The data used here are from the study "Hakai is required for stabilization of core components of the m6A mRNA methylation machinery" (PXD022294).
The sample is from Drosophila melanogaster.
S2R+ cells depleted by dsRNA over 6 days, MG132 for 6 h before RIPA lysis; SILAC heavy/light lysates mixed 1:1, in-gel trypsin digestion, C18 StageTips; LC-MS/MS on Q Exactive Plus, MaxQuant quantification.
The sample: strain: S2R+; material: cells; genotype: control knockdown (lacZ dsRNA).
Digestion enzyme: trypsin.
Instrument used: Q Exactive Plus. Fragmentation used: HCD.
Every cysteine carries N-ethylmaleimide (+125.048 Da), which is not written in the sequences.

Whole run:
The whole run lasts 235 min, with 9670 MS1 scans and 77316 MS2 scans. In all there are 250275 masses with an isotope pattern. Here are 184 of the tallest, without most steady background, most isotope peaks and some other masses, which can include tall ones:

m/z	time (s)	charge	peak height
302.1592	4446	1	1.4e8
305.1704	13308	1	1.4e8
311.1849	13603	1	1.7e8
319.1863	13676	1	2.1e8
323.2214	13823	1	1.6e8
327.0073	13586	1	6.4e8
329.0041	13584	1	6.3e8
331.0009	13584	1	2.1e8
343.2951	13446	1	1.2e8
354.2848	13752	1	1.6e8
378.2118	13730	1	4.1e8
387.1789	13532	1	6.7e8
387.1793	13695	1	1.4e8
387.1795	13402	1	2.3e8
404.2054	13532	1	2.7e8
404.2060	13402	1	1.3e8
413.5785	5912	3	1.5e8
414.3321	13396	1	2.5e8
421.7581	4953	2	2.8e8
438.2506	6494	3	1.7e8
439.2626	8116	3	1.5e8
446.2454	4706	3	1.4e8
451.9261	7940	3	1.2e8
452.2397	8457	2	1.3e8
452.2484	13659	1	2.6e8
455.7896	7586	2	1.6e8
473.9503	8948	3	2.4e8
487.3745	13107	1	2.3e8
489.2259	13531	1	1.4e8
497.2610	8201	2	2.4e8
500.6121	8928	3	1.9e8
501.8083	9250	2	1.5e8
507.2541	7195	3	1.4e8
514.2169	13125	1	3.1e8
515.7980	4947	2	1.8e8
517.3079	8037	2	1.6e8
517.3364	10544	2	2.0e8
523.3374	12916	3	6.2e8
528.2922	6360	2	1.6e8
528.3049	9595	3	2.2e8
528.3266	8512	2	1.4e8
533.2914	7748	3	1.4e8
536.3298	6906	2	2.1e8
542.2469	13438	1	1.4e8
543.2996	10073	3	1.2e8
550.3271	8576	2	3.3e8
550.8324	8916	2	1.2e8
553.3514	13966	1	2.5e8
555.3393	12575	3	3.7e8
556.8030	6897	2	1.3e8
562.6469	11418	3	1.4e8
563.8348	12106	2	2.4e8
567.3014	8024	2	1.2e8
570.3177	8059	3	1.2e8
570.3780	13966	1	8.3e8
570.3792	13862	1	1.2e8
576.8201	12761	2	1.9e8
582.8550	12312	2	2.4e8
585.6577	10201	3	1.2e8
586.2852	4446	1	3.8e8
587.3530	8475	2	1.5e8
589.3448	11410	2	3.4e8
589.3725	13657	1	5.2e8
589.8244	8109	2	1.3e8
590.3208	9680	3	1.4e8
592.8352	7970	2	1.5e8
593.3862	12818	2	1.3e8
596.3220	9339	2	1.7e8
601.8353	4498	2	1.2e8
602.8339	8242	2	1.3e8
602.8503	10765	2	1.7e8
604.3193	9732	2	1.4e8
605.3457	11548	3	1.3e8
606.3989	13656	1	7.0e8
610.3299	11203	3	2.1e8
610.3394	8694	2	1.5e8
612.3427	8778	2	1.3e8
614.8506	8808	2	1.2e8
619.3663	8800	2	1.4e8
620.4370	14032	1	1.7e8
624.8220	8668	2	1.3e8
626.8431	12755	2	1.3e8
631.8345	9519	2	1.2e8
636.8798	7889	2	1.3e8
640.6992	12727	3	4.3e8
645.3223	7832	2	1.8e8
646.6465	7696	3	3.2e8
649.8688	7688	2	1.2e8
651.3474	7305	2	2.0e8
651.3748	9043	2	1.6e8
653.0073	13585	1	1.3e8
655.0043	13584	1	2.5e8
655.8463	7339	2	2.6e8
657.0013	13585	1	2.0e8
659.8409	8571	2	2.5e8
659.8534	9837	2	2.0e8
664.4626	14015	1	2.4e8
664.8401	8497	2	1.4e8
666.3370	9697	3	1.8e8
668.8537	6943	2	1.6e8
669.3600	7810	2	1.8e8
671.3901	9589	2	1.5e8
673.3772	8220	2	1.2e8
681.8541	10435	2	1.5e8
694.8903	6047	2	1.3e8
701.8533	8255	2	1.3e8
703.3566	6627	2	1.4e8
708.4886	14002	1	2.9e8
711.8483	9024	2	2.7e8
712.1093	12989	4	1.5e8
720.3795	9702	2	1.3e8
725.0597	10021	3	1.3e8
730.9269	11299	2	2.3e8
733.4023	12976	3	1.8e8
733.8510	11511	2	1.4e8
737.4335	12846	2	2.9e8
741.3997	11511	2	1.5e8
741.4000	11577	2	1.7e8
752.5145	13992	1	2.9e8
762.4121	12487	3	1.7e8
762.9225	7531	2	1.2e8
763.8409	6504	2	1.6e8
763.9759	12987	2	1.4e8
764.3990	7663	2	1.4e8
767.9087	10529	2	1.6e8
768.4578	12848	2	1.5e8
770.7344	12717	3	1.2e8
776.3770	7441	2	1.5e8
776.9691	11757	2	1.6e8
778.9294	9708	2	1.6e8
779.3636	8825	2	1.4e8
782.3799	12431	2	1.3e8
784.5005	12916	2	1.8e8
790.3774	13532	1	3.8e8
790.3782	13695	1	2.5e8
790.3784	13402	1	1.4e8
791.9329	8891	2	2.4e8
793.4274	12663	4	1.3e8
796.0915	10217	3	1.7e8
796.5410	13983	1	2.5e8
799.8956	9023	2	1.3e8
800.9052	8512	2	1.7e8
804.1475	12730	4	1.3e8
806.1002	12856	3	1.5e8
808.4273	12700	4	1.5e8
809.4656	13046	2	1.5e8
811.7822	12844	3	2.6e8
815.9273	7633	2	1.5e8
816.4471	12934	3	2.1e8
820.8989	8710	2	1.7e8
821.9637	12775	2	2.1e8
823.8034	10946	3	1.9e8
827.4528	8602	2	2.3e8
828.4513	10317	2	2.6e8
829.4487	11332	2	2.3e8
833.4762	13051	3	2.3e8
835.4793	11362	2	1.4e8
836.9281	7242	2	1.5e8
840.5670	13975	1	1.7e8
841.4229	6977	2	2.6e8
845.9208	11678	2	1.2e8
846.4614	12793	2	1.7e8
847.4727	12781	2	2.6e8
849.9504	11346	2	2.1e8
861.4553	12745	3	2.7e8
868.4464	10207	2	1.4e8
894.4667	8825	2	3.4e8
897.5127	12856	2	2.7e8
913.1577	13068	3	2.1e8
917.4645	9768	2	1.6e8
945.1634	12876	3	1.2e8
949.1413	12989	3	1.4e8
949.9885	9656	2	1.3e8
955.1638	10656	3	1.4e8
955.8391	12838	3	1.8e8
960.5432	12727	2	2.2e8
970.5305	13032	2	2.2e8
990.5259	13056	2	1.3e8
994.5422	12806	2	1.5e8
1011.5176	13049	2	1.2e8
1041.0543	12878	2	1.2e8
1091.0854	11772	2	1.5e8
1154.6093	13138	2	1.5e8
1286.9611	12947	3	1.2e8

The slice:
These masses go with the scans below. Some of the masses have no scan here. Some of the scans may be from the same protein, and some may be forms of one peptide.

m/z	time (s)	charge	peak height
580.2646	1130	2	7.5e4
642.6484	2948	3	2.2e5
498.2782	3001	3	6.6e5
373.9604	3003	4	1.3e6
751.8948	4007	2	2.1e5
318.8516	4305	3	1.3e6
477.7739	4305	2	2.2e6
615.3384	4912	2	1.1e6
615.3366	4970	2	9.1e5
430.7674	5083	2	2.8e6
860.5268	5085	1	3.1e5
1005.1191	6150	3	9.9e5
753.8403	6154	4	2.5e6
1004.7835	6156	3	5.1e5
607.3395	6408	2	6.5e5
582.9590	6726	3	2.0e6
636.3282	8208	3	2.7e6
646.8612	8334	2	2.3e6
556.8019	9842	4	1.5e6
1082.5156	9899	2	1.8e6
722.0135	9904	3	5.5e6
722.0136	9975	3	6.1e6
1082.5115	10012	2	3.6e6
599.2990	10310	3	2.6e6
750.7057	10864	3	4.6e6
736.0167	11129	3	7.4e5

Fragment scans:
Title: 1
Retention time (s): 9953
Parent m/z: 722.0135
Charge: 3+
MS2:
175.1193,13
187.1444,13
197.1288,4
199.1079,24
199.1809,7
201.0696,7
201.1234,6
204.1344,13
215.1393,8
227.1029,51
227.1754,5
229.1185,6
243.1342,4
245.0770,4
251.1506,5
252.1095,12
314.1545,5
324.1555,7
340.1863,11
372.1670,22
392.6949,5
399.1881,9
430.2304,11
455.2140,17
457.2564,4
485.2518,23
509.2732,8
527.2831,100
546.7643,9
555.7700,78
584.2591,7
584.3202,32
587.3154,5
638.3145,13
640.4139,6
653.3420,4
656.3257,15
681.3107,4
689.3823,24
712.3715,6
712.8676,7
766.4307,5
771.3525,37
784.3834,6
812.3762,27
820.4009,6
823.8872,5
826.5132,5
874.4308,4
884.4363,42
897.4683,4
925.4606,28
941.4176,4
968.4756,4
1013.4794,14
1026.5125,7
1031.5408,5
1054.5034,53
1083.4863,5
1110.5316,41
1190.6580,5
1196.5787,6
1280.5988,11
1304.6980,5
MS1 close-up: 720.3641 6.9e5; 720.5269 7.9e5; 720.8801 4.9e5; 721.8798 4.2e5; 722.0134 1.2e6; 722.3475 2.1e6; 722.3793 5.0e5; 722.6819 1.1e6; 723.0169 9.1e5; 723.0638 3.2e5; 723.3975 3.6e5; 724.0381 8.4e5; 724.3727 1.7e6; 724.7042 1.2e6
Labelled peaks: y(2) +GK at 204.1344; y(4) +PE at 430.2304; y(5) +P at 527.2831; y(6) +E at 656.3257; y(7) +D at 771.3525; y(8) +L at 884.4363; y(9) +E at 1013.4794; y(10) +P at 1110.5316; y(10)++ at 555.7700; b(3) +AYH at 372.1670; b(4) +L at 485.2518; b(5) +V at 584.3202; b(6) +C at 812.3762; b(7) +L at 925.4606; b(8) +E at 1054.5034; b(10) +PE at 1280.5988; y(5)-H2O at 509.2732; y(6)-H2O at 638.3145; y(10)-H2O++ at 546.7643; a(4) at 457.2564; a(6) at 784.3834; a(7) at 897.4683; a(8) at 1026.5125; int(EP-CO) at 199.1079; int(LD-CO) at 201.1234; int(LE-CO) at 215.1393; int(EP) at 227.1029; int(LD) at 229.1185; int(LE) at 243.1342; int(DE) at 245.0770; int(HL) at 251.1506; int(EPP) at 324.1555; int(LEP) at 340.1863; int(PELD) at 455.2140; int(PELDE) at 584.2591; int(PELDEP) at 681.3107
Interpretation: AYHLVCLEPELDEPPEGK 99%

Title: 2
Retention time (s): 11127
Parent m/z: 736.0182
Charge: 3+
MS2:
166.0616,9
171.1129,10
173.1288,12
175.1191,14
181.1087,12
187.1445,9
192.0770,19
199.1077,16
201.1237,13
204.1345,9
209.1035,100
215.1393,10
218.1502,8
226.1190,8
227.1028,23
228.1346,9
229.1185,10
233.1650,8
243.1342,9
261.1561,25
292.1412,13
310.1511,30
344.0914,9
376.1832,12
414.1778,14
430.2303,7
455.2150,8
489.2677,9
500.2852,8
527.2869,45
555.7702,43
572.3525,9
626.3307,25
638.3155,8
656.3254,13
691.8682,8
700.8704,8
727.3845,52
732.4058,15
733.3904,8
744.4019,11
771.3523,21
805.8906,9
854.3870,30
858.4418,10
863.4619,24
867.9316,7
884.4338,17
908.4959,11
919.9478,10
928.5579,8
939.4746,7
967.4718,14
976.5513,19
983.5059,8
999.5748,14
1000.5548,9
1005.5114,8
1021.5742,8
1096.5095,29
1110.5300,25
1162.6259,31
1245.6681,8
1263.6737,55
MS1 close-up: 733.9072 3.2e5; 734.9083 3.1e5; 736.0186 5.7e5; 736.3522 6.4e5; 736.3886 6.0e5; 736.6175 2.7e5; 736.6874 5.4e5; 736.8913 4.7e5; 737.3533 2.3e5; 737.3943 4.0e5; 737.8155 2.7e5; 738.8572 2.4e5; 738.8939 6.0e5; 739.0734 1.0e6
Compared with scan 1, this peptide measures about 42.01 Da heavier. The peaks in common include scan 1's y(2), y(4), y(5), y(6), y(7), y(8), y(10) and y(10)++. Shifted by that mass: scan 1's b(3) to 414.1778, b(5) to 626.3307, b(6) to 854.3870, b(7) to 967.4718, b(8) to 1096.5095.
Labelled peaks: y(2) +GK at 204.1345; y(4) +PE at 430.2303; y(5) +P at 527.2869; y(6) +E at 656.3254; y(7) +D at 771.3523; y(8) +L at 884.4338; y(10) +PE at 1110.5300; y(10)++ at 555.7702; b(3) +(ac)-AYH at 414.1778; b(5) +LV at 626.3307; b(6) +C at 854.3870; b(7) +L at 967.4718; b(8) +E at 1096.5095; y(6)-H2O at 638.3155; a(7) at 939.4746; int(PELD) at 455.2150
Interpretation: (ac)-AYHLVCLEPELDEPPEGK 60%

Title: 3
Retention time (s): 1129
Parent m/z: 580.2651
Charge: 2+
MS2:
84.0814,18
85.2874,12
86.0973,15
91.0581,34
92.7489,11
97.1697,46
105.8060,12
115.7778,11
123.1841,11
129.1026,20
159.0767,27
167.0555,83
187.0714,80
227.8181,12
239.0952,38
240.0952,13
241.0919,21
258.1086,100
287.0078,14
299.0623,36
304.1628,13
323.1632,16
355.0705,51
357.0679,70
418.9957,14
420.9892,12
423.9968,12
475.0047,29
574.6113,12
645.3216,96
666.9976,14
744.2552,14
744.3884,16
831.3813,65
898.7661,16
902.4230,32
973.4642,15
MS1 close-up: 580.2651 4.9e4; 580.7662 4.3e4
Labelled peaks: y(7) at 645.3216; y(7)++ at 323.1632; y(9) +GE at 831.3813; y(10) +A at 902.4230; y(11) +A at 973.4642; b(2) +DA at 187.0714; b(3) +A at 258.1086; y(1)-H2O at 129.1026; b(3)-H2O at 240.0952; a(2) at 159.0767; immonium K-NH3 at 84.0814
Interpretation: DAAAGEPGAEGSK 90%

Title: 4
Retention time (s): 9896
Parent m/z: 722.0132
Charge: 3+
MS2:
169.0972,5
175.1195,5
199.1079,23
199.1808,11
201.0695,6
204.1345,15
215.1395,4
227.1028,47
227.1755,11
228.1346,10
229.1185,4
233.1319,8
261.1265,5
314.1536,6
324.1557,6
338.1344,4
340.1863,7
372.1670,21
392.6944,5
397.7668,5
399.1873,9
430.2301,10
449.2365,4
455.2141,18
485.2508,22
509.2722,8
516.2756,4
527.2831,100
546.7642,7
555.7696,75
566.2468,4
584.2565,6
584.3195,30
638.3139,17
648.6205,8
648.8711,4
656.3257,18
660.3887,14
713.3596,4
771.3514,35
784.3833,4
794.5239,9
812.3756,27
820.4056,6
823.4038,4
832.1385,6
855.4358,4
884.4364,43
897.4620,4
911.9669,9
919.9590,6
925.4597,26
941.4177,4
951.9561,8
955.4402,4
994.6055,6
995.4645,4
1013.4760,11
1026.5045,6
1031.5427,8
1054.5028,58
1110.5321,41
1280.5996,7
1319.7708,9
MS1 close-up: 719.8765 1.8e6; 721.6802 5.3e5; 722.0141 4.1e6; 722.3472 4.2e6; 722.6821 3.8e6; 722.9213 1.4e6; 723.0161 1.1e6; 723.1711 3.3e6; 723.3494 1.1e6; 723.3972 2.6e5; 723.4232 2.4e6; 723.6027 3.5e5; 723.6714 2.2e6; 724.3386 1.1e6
The same precursor as scan 1. The peaks in common include scan 1's y(4), y(5), y(6), y(7), y(8), y(9), y(10) and y(10)++.
Labelled peaks: y(2) +GK at 204.1345; y(4) +PE at 430.2301; y(5) +P at 527.2831; y(6) +E at 656.3257; y(7) +D at 771.3514; y(8) +L at 884.4364; y(9) +E at 1013.4760; y(10) +P at 1110.5321; y(10)++ at 555.7696; b(3) +AYH at 372.1670; b(4) +L at 485.2508; b(5) +V at 584.3195; b(6) +C at 812.3756; b(7) +L at 925.4597; b(8) +E at 1054.5028; b(10) +PE at 1280.5996; y(5)-H2O at 509.2722; y(6)-H2O at 638.3139; y(9)-H2O at 995.4645; y(10)-H2O++ at 546.7642; a(6) at 784.3833; a(7) at 897.4620; a(8) at 1026.5045; int(EP-CO) at 199.1079; int(EP) at 227.1028; int(LD) at 229.1185; int(EPP) at 324.1557; int(LEP) at 340.1863; int(PELD) at 455.2141; int(PELDE) at 584.2565
Interpretation: AYHLVCLEPELDEPPEGK 99%

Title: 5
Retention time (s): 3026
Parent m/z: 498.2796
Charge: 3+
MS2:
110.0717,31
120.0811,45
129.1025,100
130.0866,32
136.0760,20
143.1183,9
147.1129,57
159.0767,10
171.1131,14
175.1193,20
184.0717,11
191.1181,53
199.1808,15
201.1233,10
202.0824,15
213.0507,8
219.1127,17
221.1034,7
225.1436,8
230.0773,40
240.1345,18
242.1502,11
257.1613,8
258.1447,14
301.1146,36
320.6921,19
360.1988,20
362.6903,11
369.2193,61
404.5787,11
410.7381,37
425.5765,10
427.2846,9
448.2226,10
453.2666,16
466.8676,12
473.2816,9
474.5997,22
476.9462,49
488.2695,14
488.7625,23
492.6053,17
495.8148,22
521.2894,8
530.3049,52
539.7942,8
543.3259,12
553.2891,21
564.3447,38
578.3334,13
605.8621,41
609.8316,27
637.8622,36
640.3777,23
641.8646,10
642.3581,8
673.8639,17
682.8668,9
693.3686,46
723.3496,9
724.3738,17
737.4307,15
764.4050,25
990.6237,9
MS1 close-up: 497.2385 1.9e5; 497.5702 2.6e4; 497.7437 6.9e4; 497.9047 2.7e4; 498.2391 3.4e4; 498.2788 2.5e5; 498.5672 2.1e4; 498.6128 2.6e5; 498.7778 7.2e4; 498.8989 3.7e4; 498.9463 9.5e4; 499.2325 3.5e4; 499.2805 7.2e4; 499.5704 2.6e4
Labelled peaks: y(1) +K at 147.1129; y(7)++ at 427.2846; y(8) +H at 990.6237; y(8)++ at 495.8148; y(9)++ +H at 564.3447; y(10)++ +M(ox) at 637.8622; y(10)+++ at 425.5765; y(11)+++ +F at 474.5997; b(2) +AF at 219.1127; b(7)++ at 448.2226; b(9)++ +PI at 553.2891; b(10)++ +L at 609.8316; b(11)++ +Q at 673.8639; y(1)-H2O at 129.1025; y(1)-NH3 at 130.0866; y(2)-H2O at 257.1613; y(2)-NH3 at 258.1447; y(10)-CH4SO++ at 605.8621; a(2) at 191.1181; p-CH4SO+++ at 476.9462; p-NH3+++ at 492.6053; immonium H at 110.0717; immonium F at 120.0811
Interpretation: AFM(ox)HHVRPILQK 99%

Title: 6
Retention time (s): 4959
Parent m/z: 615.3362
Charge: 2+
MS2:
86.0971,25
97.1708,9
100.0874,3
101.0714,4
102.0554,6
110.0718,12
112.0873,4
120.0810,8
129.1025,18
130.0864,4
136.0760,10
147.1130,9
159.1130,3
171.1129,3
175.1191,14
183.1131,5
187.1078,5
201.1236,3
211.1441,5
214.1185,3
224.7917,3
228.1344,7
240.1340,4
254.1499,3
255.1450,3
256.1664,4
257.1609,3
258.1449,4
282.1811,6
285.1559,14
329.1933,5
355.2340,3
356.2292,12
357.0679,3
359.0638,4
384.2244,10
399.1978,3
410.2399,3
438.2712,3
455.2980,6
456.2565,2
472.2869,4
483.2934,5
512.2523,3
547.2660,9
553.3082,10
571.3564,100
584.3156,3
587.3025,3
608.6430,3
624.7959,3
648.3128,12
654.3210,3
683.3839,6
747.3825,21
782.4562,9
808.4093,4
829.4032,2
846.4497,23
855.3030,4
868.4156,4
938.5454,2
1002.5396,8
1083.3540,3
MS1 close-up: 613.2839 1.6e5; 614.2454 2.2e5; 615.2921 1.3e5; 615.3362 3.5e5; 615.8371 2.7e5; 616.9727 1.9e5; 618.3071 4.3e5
Labelled peaks: y(1) +R at 175.1191; y(4) +PQM(ox) at 547.2660; y(5) +T at 648.3128; y(6) +V at 747.3825; y(7) +V at 846.4497; y(9) +GV at 1002.5396; b(3) +AGV at 228.1344; b(4) +G at 285.1559; b(5) +V at 384.2244; b(6) +V at 483.2934; y(5)-CH4SO at 584.3156; y(6)-CH4SO at 683.3839; y(7)-CH4SO at 782.4562; y(9)-CH4SO at 938.5454; a(2) at 101.0714; a(4) at 257.1609; a(5) at 356.2292; a(6) at 455.2980; int(GVG) at 214.1185; int(VGV) at 256.1664; int(VGVV) at 355.2340; immonium R-NH3 at 112.0873
Interpretation: AGVGVVVTPQM(ox)R 99%

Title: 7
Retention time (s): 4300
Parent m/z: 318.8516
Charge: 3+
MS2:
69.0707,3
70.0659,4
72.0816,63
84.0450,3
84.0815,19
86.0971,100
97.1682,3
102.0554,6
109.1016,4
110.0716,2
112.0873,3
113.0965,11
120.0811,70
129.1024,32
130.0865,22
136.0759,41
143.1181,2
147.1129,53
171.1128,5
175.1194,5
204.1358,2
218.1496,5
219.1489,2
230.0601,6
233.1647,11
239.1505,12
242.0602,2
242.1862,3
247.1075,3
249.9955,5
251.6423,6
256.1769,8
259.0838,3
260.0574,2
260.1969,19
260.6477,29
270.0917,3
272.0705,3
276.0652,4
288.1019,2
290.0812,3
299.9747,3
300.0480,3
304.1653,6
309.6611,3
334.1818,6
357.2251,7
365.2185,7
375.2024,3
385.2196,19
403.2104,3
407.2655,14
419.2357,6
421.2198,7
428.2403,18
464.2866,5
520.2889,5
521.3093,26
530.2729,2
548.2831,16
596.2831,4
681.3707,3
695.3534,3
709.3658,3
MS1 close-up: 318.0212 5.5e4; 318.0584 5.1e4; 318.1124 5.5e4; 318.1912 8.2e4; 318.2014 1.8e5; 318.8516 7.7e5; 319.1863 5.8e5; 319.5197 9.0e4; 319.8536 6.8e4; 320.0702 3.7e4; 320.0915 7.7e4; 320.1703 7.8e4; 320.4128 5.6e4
Labelled peaks: y(1) +K at 147.1129; y(2) +I at 260.1969; y(3) +F at 407.2655; y(3)++ at 204.1358; y(6)++ +REY at 428.2403; b(2) +VR at 256.1769; b(3) +E at 385.2196; b(4) +Y at 548.2831; b(5) +F at 695.3534; y(1)-H2O at 129.1024; y(1)-NH3 at 130.0865; y(2)-H2O at 242.1862; y(6)-H2O++ at 419.2357; b(2)-NH3 at 239.1505; b(2)-NH3++ at 120.0811; b(4)-H2O at 530.2729; a(3) at 357.2251; a(4) at 520.2889; int(REYF) at 596.2831; immonium V at 72.0816; immonium E-H2O at 84.0450; immonium K-NH3 at 84.0815; immonium L/I at 86.0971; immonium E at 102.0554; immonium R-NH3 at 112.0873; immonium Y at 136.0759
Interpretation: VREYFIK 99%

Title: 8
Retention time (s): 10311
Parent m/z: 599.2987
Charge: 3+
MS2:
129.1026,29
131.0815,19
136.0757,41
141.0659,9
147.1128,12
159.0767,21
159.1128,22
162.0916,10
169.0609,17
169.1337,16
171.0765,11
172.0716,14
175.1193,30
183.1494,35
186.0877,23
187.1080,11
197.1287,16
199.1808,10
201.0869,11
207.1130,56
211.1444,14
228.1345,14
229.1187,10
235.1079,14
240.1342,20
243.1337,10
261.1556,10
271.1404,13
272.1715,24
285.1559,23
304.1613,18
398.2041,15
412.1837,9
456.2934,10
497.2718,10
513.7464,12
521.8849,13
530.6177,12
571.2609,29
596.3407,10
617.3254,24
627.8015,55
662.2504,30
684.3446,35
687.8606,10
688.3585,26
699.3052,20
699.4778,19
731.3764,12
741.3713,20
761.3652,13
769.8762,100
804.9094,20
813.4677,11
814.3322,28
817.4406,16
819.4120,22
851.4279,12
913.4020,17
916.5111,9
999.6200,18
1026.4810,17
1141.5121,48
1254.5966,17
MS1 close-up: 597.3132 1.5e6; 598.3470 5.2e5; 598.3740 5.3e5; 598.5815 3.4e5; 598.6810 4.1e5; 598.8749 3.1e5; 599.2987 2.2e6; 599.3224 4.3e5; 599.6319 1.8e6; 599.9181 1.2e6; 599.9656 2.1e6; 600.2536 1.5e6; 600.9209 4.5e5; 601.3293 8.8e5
Labelled peaks: y(1) +R at 175.1193; y(2) +E at 304.1613; y(5) +HEE at 699.3052; y(6) +D at 814.3322; y(7) +V at 913.4020; y(8) +L at 1026.4810; y(8)++ at 513.7464; y(9) +D at 1141.5121; y(9)++ at 571.2609; y(10) +I at 1254.5966; y(10)++ at 627.8015; y(11)++ +L at 684.3446; y(12)++ +N at 741.3713; y(13)++ +G at 769.8762; y(14)++ +V at 819.4120; b(2) +AS at 159.0767; y(13)-NH3++ at 761.3652; b(2)-H2O at 141.0659; b(3)-H2O at 240.1342; b(5)-NH3 at 412.1837; a(2) at 131.0815; int(SV-CO) at 159.1128; int(GN) at 172.0716; int(SV) at 187.1080; int(NL) at 228.1345; int(ID) at 229.1187; int(VGN) at 271.1404; int(GNL) at 285.1559
Interpretation: ASVGNLIDLVDHEEER 99%

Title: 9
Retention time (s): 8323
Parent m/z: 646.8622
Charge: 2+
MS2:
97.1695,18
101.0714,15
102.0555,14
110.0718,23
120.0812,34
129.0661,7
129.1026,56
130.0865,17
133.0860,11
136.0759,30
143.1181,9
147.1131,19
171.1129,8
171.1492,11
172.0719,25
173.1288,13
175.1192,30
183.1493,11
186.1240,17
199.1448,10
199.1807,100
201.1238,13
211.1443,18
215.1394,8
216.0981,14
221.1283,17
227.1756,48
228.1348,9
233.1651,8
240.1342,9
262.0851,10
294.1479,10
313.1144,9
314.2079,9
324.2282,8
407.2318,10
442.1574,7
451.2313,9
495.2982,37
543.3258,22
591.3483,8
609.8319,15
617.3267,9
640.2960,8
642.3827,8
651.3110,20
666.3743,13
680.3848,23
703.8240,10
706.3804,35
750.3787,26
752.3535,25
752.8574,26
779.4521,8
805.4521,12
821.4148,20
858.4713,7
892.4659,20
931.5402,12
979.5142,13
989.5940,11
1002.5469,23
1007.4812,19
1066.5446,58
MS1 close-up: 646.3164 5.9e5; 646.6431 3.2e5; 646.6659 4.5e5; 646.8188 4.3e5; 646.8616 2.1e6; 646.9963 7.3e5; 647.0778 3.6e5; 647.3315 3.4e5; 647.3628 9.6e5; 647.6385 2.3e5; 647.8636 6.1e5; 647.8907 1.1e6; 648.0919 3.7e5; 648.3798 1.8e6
Labelled peaks: y(1) +K at 147.1131; y(2) +M(ox) at 294.1479; y(3) +L at 407.2318; y(6) +GEI at 706.3804; y(7) +V at 805.4521; y(9) +SS at 979.5142; y(10) +S at 1066.5446; b(2) +LL at 227.1756; b(3) +S at 314.2079; y(1)-H2O at 129.1026; y(1)-NH3 at 130.0865; y(6)-CH4SO at 642.3827; y(10)-CH4SO at 1002.5469; a(2) at 199.1807; immonium E at 102.0555
Interpretation: LLSSSVGEILM(ox)K 99%

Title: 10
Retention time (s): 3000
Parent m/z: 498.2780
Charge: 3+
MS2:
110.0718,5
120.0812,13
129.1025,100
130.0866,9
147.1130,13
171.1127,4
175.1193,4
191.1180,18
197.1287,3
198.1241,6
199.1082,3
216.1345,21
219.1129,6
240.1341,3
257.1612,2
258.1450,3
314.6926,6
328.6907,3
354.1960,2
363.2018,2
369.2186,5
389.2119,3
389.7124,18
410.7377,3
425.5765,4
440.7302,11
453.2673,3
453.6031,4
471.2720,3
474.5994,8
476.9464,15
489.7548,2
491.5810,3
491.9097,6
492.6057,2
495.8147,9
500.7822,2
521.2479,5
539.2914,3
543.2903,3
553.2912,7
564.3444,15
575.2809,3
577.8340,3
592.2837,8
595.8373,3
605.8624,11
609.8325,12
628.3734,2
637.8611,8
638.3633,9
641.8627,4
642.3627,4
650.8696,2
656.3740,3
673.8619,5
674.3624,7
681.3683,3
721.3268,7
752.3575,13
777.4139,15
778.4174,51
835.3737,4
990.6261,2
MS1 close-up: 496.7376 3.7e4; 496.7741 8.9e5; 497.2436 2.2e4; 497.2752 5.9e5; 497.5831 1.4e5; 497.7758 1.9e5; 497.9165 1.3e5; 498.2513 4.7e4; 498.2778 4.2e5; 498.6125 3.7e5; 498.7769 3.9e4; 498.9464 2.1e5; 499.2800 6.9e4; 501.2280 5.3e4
Same precursor as scan 5 and at about the same time. Recurring here: that scan's b(11)++, y(1), y(8), y(8)++, y(9)++, y(10)++, y(10)+++ and y(11)+++.
Labelled peaks: y(1) +K at 147.1130; y(8) at 990.6261; y(8)++ at 495.8147; y(9)++ +H at 564.3444; y(10)++ +M(ox) at 637.8611; y(10)+++ at 425.5765; y(11)+++ +F at 474.5994; b(2) +AF at 219.1129; b(9)++ at 553.2912; b(10)++ +L at 609.8325; b(11)++ +Q at 673.8619; y(1)-H2O at 129.1025; y(1)-NH3 at 130.0866; y(2)-H2O at 257.1612; y(2)-NH3 at 258.1450; y(10)-CH4SO++ at 605.8624; b(6)-H2O at 721.3268; a(2) at 191.1180; p-CH4SO+++ at 476.9464; p-NH3+++ at 492.6057; immonium H at 110.0718; immonium F at 120.0812; y(10)++ M+1 at 638.3633; b(11)++ M+1 at 674.3624
Interpretation: AFM(ox)HHVRPILQK 99%

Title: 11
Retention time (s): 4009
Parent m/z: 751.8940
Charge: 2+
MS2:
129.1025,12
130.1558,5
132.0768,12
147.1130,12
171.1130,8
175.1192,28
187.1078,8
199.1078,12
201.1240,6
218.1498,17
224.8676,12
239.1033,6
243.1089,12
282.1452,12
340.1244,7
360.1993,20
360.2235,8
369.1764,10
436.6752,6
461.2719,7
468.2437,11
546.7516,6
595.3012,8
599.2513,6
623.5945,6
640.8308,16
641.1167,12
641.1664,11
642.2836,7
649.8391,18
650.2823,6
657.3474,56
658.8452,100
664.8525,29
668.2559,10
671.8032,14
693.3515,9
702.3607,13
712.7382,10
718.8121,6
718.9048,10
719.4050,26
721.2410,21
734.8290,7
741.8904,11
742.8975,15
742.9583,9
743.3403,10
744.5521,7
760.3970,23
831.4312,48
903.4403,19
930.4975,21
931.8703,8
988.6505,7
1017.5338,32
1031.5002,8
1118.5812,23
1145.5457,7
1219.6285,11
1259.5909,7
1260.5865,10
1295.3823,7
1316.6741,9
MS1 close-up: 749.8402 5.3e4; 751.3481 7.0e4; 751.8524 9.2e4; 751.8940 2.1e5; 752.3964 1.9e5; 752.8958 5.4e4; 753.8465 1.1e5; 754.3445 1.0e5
Labelled peaks: y(1) +K at 147.1130; y(2) +A at 218.1498; y(4) +AA at 360.2235; y(5) +T at 461.2719; y(8) +NNA at 760.3970; y(9) +A at 831.4312; y(10) +V at 930.4975; y(11) +S at 1017.5338; y(12) +T at 1118.5812; y(13) +T at 1219.6285; y(14) +P at 1316.6741; y(14)++ at 658.8452; y(15)++ +S at 702.3607; b(2) +VS at 187.1078; y(1)-H2O at 129.1025; y(2)-NH3 at 201.1240; y(14)-H2O++ at 649.8391; y(15)-H2O++ at 693.3515; b(5)-H2O at 468.2437; int(VA) at 171.1130; int(PT) at 199.1078
Interpretation: VSPTTSVANNATAAAK 99%

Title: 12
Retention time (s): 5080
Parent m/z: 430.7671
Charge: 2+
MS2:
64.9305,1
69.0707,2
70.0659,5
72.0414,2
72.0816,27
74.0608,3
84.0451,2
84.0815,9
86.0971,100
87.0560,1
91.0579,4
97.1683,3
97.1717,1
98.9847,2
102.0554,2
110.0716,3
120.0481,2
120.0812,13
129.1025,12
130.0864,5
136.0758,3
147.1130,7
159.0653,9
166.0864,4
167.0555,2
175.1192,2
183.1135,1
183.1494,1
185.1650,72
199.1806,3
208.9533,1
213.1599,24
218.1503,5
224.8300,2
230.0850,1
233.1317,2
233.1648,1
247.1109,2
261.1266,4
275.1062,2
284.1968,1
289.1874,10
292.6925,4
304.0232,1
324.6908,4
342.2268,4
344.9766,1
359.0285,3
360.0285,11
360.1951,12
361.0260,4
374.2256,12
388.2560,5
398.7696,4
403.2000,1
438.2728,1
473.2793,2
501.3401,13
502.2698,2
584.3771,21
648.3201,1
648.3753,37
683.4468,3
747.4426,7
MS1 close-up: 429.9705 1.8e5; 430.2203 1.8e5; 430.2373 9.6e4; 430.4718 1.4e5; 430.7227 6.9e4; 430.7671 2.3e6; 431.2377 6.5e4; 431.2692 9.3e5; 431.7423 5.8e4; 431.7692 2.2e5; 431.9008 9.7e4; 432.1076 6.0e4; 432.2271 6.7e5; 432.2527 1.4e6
Labelled peaks: y(1) +K at 147.1130; y(2) +A at 218.1503; y(3) +A at 289.1874; y(4) +V at 388.2560; y(5) +L at 501.3401; y(6) +M(ox) at 648.3753; y(6)++ at 324.6908; y(7) +V at 747.4426; y(7)++ at 374.2256; b(2) +LV at 213.1599; b(3) +M(ox) at 360.1951; b(4) +L at 473.2793; y(1)-H2O at 129.1025; y(1)-NH3 at 130.0864; y(6)-CH4SO at 584.3771; y(6)-CH4SO++ at 292.6925; y(7)-CH4SO at 683.4468; y(7)-CH4SO++ at 342.2268; a(2) at 185.1650; p-CH4SO++ at 398.7696; int(M(ox)L-CO) at 233.1317; int(VM(ox)) at 247.1109; int(M(ox)L) at 261.1266; int(LVA) at 284.1968; immonium V at 72.0816; immonium K-NH3 at 84.0815; immonium L/I at 86.0971
Interpretation: LVM(ox)LVAAK 99%

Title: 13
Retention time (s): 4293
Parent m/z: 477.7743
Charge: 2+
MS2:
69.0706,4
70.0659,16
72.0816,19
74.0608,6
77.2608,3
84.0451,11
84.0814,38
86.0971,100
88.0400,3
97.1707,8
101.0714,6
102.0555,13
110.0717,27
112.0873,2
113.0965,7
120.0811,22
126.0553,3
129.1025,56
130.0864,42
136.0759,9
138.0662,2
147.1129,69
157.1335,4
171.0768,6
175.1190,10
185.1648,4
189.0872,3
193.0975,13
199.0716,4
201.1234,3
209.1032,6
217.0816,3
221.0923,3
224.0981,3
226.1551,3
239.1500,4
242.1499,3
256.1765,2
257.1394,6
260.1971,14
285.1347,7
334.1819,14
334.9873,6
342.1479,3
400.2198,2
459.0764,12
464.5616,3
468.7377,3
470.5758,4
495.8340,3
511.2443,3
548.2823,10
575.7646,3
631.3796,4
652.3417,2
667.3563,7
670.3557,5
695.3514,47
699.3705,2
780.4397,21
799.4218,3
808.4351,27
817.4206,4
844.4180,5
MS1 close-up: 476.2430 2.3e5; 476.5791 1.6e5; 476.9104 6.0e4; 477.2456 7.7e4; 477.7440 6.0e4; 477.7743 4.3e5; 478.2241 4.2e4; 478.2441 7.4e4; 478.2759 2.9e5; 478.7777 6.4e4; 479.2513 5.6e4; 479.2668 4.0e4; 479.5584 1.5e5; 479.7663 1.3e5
Same neutral mass as scan 7, in a different charge state and at about the same time. Recurring here: scan 7's b(2), b(4), b(5), y(1) and y(2).
Labelled peaks: y(1) +K at 147.1129; y(2) +I at 260.1971; y(5) +EYF at 699.3705; b(2) +VR at 256.1765; b(4) +EY at 548.2823; b(5) +F at 695.3514; b(6) +I at 808.4351; y(1)-H2O at 129.1025; y(1)-NH3 at 130.0864; b(2)-NH3 at 239.1500; a(5) at 667.3563; a(6) at 780.4397; immonium V at 72.0816; immonium E-H2O at 84.0451; immonium K-NH3 at 84.0814; immonium L/I at 86.0971; immonium E at 102.0555; immonium R-NH3 at 112.0873; immonium F at 120.0811; immonium Y at 136.0759
Interpretation: VREYFIK 85%

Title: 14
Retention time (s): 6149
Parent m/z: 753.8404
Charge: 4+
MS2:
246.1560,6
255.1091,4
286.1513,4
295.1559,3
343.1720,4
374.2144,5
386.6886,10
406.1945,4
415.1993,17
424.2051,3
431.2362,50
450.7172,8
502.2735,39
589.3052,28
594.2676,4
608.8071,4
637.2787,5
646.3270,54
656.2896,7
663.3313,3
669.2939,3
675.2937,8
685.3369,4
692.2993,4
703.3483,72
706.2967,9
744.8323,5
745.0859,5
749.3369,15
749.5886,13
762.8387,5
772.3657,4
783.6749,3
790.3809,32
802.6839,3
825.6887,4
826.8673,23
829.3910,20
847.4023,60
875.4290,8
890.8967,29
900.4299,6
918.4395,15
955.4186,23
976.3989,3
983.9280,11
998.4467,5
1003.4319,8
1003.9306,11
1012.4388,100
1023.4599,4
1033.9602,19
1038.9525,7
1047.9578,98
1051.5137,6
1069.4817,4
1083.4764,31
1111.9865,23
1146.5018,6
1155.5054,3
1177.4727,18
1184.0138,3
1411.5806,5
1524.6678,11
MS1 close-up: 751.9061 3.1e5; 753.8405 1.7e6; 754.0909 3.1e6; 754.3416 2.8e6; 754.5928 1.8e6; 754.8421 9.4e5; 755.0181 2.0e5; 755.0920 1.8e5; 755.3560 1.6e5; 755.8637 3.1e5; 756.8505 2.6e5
Labelled peaks: y(2) +AR at 246.1560; y(3) +Q at 374.2144; y(4) +G at 431.2362; y(5) +A at 502.2735; y(6) +S at 589.3052; y(6)++ at 295.1559; y(7) +G at 646.3270; y(8) +G at 703.3483; y(9) +S at 790.3809; y(10) +G at 847.4023; y(10)++ at 424.2051; y(11) +A at 918.4395; b(6) at 976.3989; b(8) +SN at 1177.4727; b(10) +PH at 1411.5806; b(10)++ at 706.2967; b(11) +I at 1524.6678; b(11)++ at 762.8387; b(12)++ +Q at 826.8673; b(13)++ +Q at 890.8967; b(13)+++ at 594.2676; b(14)++ +E at 955.4186; b(14)+++ at 637.2787; b(15)++ +G at 983.9280; b(15)+++ at 656.2896; b(16)++ +G at 1012.4388; b(16)+++ at 675.2937; b(17)++ +A at 1047.9578; b(18)++ +A at 1083.4764; b(19)++ +G at 1111.9865; b(20)++ +S at 1155.5054; b(21)++ +G at 1184.0138; y(6)-H2O++ at 286.1513; y(8)-H2O at 685.3369; y(8)-H2O++ at 343.1720; y(9)-H2O at 772.3657; y(9)-H2O++ at 386.6886; y(10)-H2O at 829.3910; y(10)-H2O++ at 415.1993; y(11)-H2O at 900.4299; y(11)-H2O++ at 450.7172; b(16)-H2O++ at 1003.4319; b(16)-NH3++ at 1003.9306; b(17)-H2O++ at 1038.9525; b(20)-H2O++ at 1146.5018; p-H2O++++ at 749.3369; p-NH3++++ at 749.5886
Interpretation: WREFCESNPHIQQEGGAAGSGGSAGQAR 99%

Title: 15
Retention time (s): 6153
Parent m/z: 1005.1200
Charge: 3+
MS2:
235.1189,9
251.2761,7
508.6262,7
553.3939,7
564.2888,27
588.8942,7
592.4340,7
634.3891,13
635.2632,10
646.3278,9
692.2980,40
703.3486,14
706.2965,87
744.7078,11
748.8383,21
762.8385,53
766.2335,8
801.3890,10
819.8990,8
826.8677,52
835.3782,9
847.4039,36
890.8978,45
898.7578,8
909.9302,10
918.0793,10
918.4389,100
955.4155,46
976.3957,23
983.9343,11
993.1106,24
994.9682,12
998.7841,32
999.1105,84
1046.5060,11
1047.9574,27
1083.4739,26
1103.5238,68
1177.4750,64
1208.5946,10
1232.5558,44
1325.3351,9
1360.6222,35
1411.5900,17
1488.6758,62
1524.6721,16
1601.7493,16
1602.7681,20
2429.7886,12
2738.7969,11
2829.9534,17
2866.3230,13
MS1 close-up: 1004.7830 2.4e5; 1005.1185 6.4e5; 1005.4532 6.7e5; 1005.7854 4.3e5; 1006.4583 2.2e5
Labelled peaks: y(7) at 646.3278; y(8) +G at 703.3486; y(10) +GS at 847.4039; y(11) +A at 918.4389; y(13) +GA at 1046.5060; y(14) +G at 1103.5238; y(15) +E at 1232.5558; y(16) +Q at 1360.6222; y(17) +Q at 1488.6758; y(18) +I at 1601.7493; y(18)++ at 801.3890; b(6) at 976.3957; b(8) +SN at 1177.4750; b(10) +PH at 1411.5900; b(10)++ at 706.2965; b(11) +I at 1524.6721; b(11)++ at 762.8385; b(12)++ +Q at 826.8677; b(13)++ +Q at 890.8978; b(14)++ +E at 955.4155; b(15)++ +G at 983.9343; b(17)++ +GA at 1047.9574; b(18)++ +A at 1083.4739; y(20)-NH3++ at 909.9302; p-H2O+++ at 998.7841; p-NH3+++ at 999.1105; int(PH) at 235.1189
Interpretation: WREFCESNPHIQQEGGAAGSGGSAGQAR isolated at M+1 90%

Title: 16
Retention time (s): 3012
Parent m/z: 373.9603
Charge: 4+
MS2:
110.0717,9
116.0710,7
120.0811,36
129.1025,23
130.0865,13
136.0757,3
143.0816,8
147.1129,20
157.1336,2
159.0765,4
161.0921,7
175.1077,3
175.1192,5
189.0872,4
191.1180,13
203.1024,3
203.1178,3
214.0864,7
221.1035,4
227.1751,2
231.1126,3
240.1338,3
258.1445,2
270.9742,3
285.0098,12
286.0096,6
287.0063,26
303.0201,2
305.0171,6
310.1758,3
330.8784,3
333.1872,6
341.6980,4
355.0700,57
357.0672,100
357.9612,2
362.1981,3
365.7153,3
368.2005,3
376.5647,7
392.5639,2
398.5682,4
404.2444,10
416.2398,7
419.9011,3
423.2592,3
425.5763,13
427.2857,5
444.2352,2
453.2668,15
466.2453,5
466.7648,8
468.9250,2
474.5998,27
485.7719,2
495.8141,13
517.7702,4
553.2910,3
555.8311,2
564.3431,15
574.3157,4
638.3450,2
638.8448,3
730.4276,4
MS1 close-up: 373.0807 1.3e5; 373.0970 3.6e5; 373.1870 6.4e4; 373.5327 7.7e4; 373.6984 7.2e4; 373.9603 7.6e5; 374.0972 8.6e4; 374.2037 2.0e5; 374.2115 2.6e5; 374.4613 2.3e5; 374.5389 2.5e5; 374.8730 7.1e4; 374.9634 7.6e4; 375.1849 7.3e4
The same neutral mass as scan 10, in a different charge state and at about the same time. The peaks in common include scan 10's b(9)++, y(1), y(8)++, y(9)++, y(10)+++ and y(11)+++.
Labelled peaks: y(1) +K at 147.1129; y(7)++ at 427.2857; y(8)++ +H at 495.8141; y(8)+++ at 330.8784; y(9)++ +H at 564.3431; y(9)+++ at 376.5647; y(10)+++ +M(ox) at 425.5763; y(11)+++ +F at 474.5998; b(9)++ at 553.2910; y(1)-H2O at 129.1025; y(1)-NH3 at 130.0865; y(2)-NH3 at 258.1445; y(9)-NH3++ at 555.8311; a(2) at 191.1180; p-CH4SO++++ at 357.9612; immonium H at 110.0717; immonium F at 120.0811
Interpretation: AFM(ox)HHVRPILQK 99%

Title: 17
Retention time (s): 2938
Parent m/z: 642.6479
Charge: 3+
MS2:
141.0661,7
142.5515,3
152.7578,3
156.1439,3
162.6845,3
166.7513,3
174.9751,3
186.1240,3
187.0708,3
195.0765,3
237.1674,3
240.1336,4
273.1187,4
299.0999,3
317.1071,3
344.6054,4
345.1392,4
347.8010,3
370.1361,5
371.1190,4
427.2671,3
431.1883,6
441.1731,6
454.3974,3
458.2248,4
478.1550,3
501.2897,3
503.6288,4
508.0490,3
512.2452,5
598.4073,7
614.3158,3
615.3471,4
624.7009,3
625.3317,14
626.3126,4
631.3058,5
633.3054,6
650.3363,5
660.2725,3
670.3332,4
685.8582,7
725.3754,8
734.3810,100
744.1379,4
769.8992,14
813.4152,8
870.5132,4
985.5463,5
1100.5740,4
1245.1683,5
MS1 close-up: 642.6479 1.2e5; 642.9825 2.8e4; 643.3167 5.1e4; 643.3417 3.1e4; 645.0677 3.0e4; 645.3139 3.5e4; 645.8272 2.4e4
Labelled peaks: y(5) at 598.4073; y(9) at 870.5132; y(10) +D at 985.5463; y(11) +D at 1100.5740; y(13)++ +AQ at 650.3363; y(14)++ +A at 685.8582; y(15)++ +P at 734.3810; y(16)++ +A at 769.8992; y(17)++ +S at 813.4152; b(2) +AD at 187.0708; y(15)-H2O++ at 725.3754; b(4)-H2O at 370.1361; b(4)-NH3 at 371.1190; b(5)-H2O at 441.1731; a(3) at 273.1187; int(APA) at 240.1336; int(DNS-H2O) at 299.0999; int(DNS) at 317.1071
Interpretation: ADNSAPAAQDDGSGAPVVRK 99%

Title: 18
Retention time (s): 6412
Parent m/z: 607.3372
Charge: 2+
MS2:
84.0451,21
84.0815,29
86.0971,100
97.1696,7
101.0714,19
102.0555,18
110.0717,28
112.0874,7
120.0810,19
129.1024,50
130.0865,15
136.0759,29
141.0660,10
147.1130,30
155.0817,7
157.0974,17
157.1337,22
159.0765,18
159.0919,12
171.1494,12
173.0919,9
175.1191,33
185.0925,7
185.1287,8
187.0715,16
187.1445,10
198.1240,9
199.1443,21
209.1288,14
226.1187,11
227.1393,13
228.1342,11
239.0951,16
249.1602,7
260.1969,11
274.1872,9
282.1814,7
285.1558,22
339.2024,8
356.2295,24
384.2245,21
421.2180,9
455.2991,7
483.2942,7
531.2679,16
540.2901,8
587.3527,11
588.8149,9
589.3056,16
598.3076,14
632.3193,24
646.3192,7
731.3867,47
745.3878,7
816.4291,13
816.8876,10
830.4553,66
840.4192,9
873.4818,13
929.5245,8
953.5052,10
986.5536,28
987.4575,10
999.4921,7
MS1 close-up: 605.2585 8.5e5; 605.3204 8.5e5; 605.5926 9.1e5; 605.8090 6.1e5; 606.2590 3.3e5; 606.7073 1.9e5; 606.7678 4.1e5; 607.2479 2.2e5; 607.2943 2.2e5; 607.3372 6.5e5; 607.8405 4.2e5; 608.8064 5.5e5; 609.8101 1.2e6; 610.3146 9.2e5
Against scan 6, the neutral mass is about 16.00 Da lighter. The peaks in common include scan 6's b(3), b(4), b(5), b(6) and y(1). Moved by the same mass: scan 6's y(4) to 531.2679, y(5) to 632.3193, y(6) to 731.3867, y(7) to 830.4553, y(9) to 986.5536.
Labelled peaks: y(1) +R at 175.1191; y(4) +PQM at 531.2679; y(5) +T at 632.3193; y(6) +V at 731.3867; y(7) +V at 830.4553; y(8) +V at 929.5245; y(9) +G at 986.5536; b(3) +AGV at 228.1342; b(4) +G at 285.1558; b(5) +V at 384.2245; b(6) +V at 483.2942; a(2) at 101.0714; a(5) at 356.2295; a(6) at 455.2991; immonium Q-NH3 at 84.0451; immonium R-NH3 at 112.0874
Interpretation: AGVGVVVTPQMR 99%

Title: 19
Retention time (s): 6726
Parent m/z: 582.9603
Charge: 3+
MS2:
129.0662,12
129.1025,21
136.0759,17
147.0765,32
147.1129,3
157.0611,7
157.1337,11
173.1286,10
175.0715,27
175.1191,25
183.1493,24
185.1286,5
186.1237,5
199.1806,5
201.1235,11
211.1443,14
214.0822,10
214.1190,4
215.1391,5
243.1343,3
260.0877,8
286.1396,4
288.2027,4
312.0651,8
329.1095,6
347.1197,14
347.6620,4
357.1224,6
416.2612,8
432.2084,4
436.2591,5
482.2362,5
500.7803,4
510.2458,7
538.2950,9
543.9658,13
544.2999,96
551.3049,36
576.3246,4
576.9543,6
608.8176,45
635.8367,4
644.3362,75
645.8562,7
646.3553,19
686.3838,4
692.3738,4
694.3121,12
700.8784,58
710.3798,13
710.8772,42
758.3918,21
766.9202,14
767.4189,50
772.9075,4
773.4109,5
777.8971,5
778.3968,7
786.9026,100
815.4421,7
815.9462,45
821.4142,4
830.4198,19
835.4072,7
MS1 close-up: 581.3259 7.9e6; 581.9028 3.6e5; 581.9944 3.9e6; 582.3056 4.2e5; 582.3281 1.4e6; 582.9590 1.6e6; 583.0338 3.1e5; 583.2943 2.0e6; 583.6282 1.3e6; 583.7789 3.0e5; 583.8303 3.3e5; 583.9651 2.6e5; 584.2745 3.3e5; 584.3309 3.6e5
Labelled peaks: y(1) +R at 175.1191; y(7)++ at 436.2591; y(8)++ +E at 500.7803; y(9)++ +T at 551.3049; y(10)++ +D at 608.8176; y(11)++ +A at 644.3362; y(12)++ +L at 700.8784; y(13)++ +D at 758.3918; y(14)++ +G at 786.9026; y(15)++ +S at 830.4198; b(2) +SS at 175.0715; b(4) +GD at 347.1197; y(14)-H2O++ at 777.8971; y(14)-NH3++ at 778.3968; y(15)-H2O++ at 821.4142; b(2)-H2O at 157.0611; b(3)-H2O at 214.0822; b(4)-H2O at 329.1095; a(2) at 147.0765; p-H2O+++ at 576.9543; int(LA-CO) at 157.1337; int(LA) at 185.1286; int(EL-CO) at 215.1391; int(EL) at 243.1343; int(SGD) at 260.0877; int(GDL) at 286.1396
Interpretation: SSGDLADTELEANLRR 99%

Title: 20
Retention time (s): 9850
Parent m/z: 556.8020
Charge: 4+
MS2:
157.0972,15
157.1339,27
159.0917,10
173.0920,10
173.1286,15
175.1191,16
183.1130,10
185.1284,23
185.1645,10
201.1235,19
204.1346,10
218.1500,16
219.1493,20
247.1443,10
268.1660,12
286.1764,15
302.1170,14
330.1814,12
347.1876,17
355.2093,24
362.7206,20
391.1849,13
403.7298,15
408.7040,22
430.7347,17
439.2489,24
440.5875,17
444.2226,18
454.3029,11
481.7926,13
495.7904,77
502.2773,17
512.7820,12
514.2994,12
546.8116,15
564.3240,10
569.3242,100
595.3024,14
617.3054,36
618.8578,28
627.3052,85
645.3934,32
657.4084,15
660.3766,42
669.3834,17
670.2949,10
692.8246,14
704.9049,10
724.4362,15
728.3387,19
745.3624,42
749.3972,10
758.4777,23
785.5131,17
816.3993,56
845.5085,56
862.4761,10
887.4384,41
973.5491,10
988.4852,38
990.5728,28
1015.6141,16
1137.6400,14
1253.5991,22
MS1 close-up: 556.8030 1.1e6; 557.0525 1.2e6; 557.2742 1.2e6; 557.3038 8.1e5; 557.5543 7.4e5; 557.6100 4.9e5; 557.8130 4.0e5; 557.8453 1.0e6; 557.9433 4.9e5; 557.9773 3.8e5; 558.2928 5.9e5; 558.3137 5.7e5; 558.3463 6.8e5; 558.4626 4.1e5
Labelled peaks: y(2) +AK at 218.1500; y(3) +H at 355.2093; y(4) +F at 502.2773; y(5) +D at 617.3054; y(6) +Q at 745.3624; y(7) +A at 816.3993; y(7)++ at 408.7040; y(8) +A at 887.4384; y(8)++ at 444.2226; y(9) +T at 988.4852; b(5) at 564.3240; b(6)++ +E at 347.1876; b(7)++ +I at 403.7298; b(8)++ +A at 439.2489; b(9) +L at 990.5728; b(9)++ at 495.7904; b(10) +F at 1137.6400; b(10)++ at 569.3242; b(11)++ +V at 618.8578; b(12)++ +T at 669.3834; b(13)++ +A at 704.9049; y(2)-NH3 at 201.1235; y(6)-NH3 at 728.3387; b(8)-NH3++ at 430.7347; b(9)-NH3 at 973.5491; b(12)-H2O++ at 660.3766; int(IA-CO) at 157.1339; int(TA) at 173.0920; int(IA) at 185.1284; int(FV-CO) at 219.1493; int(FV) at 247.1443
Interpretation: KLGQHEIALFVTAAQDFHAK 99%

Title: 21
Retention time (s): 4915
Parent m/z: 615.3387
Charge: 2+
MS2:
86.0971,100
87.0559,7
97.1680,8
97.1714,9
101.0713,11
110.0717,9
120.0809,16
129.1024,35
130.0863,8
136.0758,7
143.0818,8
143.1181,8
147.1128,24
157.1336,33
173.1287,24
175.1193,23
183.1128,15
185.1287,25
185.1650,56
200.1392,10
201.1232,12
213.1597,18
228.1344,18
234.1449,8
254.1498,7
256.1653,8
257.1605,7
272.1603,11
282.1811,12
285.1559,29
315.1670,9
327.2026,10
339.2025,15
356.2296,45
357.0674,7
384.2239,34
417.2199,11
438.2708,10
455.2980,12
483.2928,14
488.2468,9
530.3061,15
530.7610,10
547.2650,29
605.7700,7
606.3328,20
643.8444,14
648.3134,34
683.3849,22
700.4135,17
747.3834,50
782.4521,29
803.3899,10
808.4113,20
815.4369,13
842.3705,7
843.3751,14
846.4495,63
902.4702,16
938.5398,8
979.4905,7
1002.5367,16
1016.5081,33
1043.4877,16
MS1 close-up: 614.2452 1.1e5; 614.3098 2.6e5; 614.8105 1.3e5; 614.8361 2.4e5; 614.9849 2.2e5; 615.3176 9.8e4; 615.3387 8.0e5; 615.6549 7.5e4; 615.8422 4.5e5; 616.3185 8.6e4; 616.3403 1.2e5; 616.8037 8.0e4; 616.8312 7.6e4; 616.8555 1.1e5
The same precursor as scan 6. Recurring here: scan 6's b(5), b(6), y(1), y(4), y(5), y(6), y(7) and y(9).
Labelled peaks: y(1) +R at 175.1193; y(4) +PQM(ox) at 547.2650; y(5) +T at 648.3134; y(6) +V at 747.3834; y(7) +V at 846.4495; y(9) +GV at 1002.5367; b(3) +AGV at 228.1344; b(4) +G at 285.1559; b(5) +V at 384.2239; b(6) +V at 483.2928; y(6)-CH4SO at 683.3849; y(7)-CH4SO at 782.4521; y(9)-CH4SO at 938.5398; a(2) at 101.0713; a(3) at 200.1392; a(4) at 257.1605; a(5) at 356.2296; a(6) at 455.2980; p-H2O++ at 606.3328; int(VGV) at 256.1653
Interpretation: AGVGVVVTPQM(ox)R 99%

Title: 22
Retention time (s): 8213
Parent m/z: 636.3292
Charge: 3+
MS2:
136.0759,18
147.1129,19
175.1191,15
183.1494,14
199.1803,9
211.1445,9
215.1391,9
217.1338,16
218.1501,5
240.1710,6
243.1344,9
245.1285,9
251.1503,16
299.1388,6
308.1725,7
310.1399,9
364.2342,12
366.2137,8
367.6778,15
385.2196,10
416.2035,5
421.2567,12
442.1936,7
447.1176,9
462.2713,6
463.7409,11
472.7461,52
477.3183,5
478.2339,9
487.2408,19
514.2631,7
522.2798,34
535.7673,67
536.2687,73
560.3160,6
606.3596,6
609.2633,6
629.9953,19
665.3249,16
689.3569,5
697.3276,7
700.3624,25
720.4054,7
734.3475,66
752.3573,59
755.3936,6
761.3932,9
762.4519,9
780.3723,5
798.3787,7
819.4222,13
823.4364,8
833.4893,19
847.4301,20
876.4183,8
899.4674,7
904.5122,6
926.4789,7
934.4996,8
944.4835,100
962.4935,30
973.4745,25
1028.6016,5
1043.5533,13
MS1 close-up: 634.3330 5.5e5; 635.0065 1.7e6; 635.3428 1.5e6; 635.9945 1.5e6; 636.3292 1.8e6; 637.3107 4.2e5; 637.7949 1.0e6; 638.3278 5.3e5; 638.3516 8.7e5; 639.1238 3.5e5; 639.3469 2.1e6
Labelled peaks: y(1) +K at 147.1129; y(3) +HT at 385.2196; y(4) +E at 514.2631; y(6) +SV at 700.3624; y(7) +F at 847.4301; y(8) +P at 944.4835; y(8)++ at 472.7461; b(3) +HGI at 308.1725; b(4) +I at 421.2567; b(6) +DE at 665.3249; b(7) +S at 752.3573; b(9) +PL at 962.4935; y(8)-H2O at 926.4789; y(8)-H2O++ at 463.7409; b(7)-H2O at 734.3475; b(7)-H2O++ at 367.6778; b(8)-H2O++ at 416.2035; a(9) at 934.4996; p-H2O+++ at 629.9953; int(PL-CO) at 183.1494; int(PL) at 211.1445; int(PF-CO) at 217.1338; int(PF) at 245.1285; int(PFSVEH) at 697.3276
Interpretation: HGIIDESPLPFSVEHTK isolated at M+1 98%

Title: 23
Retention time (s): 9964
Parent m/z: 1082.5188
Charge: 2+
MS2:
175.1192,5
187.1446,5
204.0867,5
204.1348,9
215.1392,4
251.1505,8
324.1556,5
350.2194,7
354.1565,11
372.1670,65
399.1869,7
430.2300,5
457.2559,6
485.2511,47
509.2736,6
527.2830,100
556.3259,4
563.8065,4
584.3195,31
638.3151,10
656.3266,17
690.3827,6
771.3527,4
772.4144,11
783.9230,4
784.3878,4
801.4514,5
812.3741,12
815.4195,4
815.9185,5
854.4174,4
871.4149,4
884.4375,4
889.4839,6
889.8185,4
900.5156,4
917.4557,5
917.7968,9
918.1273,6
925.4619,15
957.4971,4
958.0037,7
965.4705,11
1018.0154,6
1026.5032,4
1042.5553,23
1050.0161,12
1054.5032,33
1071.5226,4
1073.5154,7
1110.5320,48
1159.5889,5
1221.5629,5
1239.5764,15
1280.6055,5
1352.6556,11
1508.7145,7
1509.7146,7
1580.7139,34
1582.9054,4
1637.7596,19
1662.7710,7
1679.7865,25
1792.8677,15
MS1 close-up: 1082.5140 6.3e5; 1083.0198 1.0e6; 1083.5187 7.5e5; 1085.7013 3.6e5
Same neutral mass as scan 1, at another charge and at about the same time. The peaks in common include that scan's b(10), y(2), y(4), y(5), y(6), y(7), y(8) and y(10).
Labelled peaks: y(2) +GK at 204.1348; y(4) +PE at 430.2300; y(5) +P at 527.2830; y(6) +E at 656.3266; y(7) +D at 771.3527; y(8) +L at 884.4375; y(10) +PE at 1110.5320; y(11) +E at 1239.5764; y(12) +L at 1352.6556; y(13) +C at 1580.7139; y(14) +V at 1679.7865; y(15) +L at 1792.8677; y(16)++ +H at 965.4705; b(3) +AYH at 372.1670; b(4) +L at 485.2511; b(5) +V at 584.3195; b(6) +C at 812.3741; b(7) +L at 925.4619; b(8) +E at 1054.5032; b(10) +PE at 1280.6055; b(12) +LD at 1508.7145; b(13) +E at 1637.7596; y(5)-H2O at 509.2736; y(6)-H2O at 638.3151; y(11)-H2O at 1221.5629; y(14)-NH3 at 1662.7710; b(3)-H2O at 354.1565; a(4) at 457.2559; a(5) at 556.3259; a(8) at 1026.5032; p-H2O++ at 1073.5154; int(HL) at 251.1505; int(EPP) at 324.1556; int(HLV) at 350.2194; b(12) M+1 at 1509.7146
Interpretation: AYHLVCLEPELDEPPEGK 99%

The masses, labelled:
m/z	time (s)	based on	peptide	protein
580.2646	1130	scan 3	DAAAGEPGAEGSK	htt
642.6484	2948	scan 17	ADNSAPAAQDDGSGAPVVRK	Mi-2
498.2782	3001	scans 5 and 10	AFM(ox)HHVRPILQK	Mi-2
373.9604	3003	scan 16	AFM(ox)HHVRPILQK	Mi-2
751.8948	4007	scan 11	VSPTTSVANNATAAAK	X11L
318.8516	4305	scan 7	VREYFIK	Mi-2
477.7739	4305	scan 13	VREYFIK	Mi-2
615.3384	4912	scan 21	AGVGVVVTPQM(ox)R	htt
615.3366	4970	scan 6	AGVGVVVTPQM(ox)R	htt
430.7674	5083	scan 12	LVM(ox)LVAAK	Mi-2
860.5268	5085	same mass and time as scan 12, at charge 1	LVM(ox)LVAAK	Mi-2
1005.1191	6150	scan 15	WREFCESNPHIQQEGGAAGSGGSAGQAR isolated at M+1	Mi-2
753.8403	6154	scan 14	WREFCESNPHIQQEGGAAGSGGSAGQAR	Mi-2
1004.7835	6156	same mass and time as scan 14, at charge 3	WREFCESNPHIQQEGGAAGSGGSAGQAR	Mi-2
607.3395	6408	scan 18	AGVGVVVTPQMR	htt
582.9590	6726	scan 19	SSGDLADTELEANLRR	X11L
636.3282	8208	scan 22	HGIIDESPLPFSVEHTK isolated at M+1	htt
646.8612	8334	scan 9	LLSSSVGEILM(ox)K	X11L
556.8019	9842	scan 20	KLGQHEIALFVTAAQDFHAK	htt
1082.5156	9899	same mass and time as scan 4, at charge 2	AYHLVCLEPELDEPPEGK	Mi-2
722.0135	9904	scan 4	AYHLVCLEPELDEPPEGK	Mi-2
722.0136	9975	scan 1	AYHLVCLEPELDEPPEGK	Mi-2
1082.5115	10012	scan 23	AYHLVCLEPELDEPPEGK	Mi-2
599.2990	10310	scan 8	ASVGNLIDLVDHEEER	X11L
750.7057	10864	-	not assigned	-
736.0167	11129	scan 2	(ac)-AYHLVCLEPELDEPPEGK (uncertain)	Mi-2, if the peptide is right

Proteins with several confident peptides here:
- Scans 1, 4, 5, 7, 10, 12, 13, 14, 15, 16, 17 and 23: 6 peptides of Chromodomain-helicase-DNA-binding protein Mi-2 homolog (Mi-2, O97159). These scans cover residues 153-164, 174-209, 325-344, 398-415 and 520-526 of its 1982 residues. Scan 2 may belong here too.
- Scans 3, 6, 18, 20, 21 and 22: 4 peptides of Huntingtin homolog (htt, Q9U999). These scans cover residues 3215-3231, 3301-3325 and 3536-3555 of its 3584 residues.
- Scans 8, 9, 11 and 19: 4 peptides of X11L, isoform F (X11L, X2JE74). These scans cover residues 230-261, 377-392 and 1140-1151 of its 1170 residues.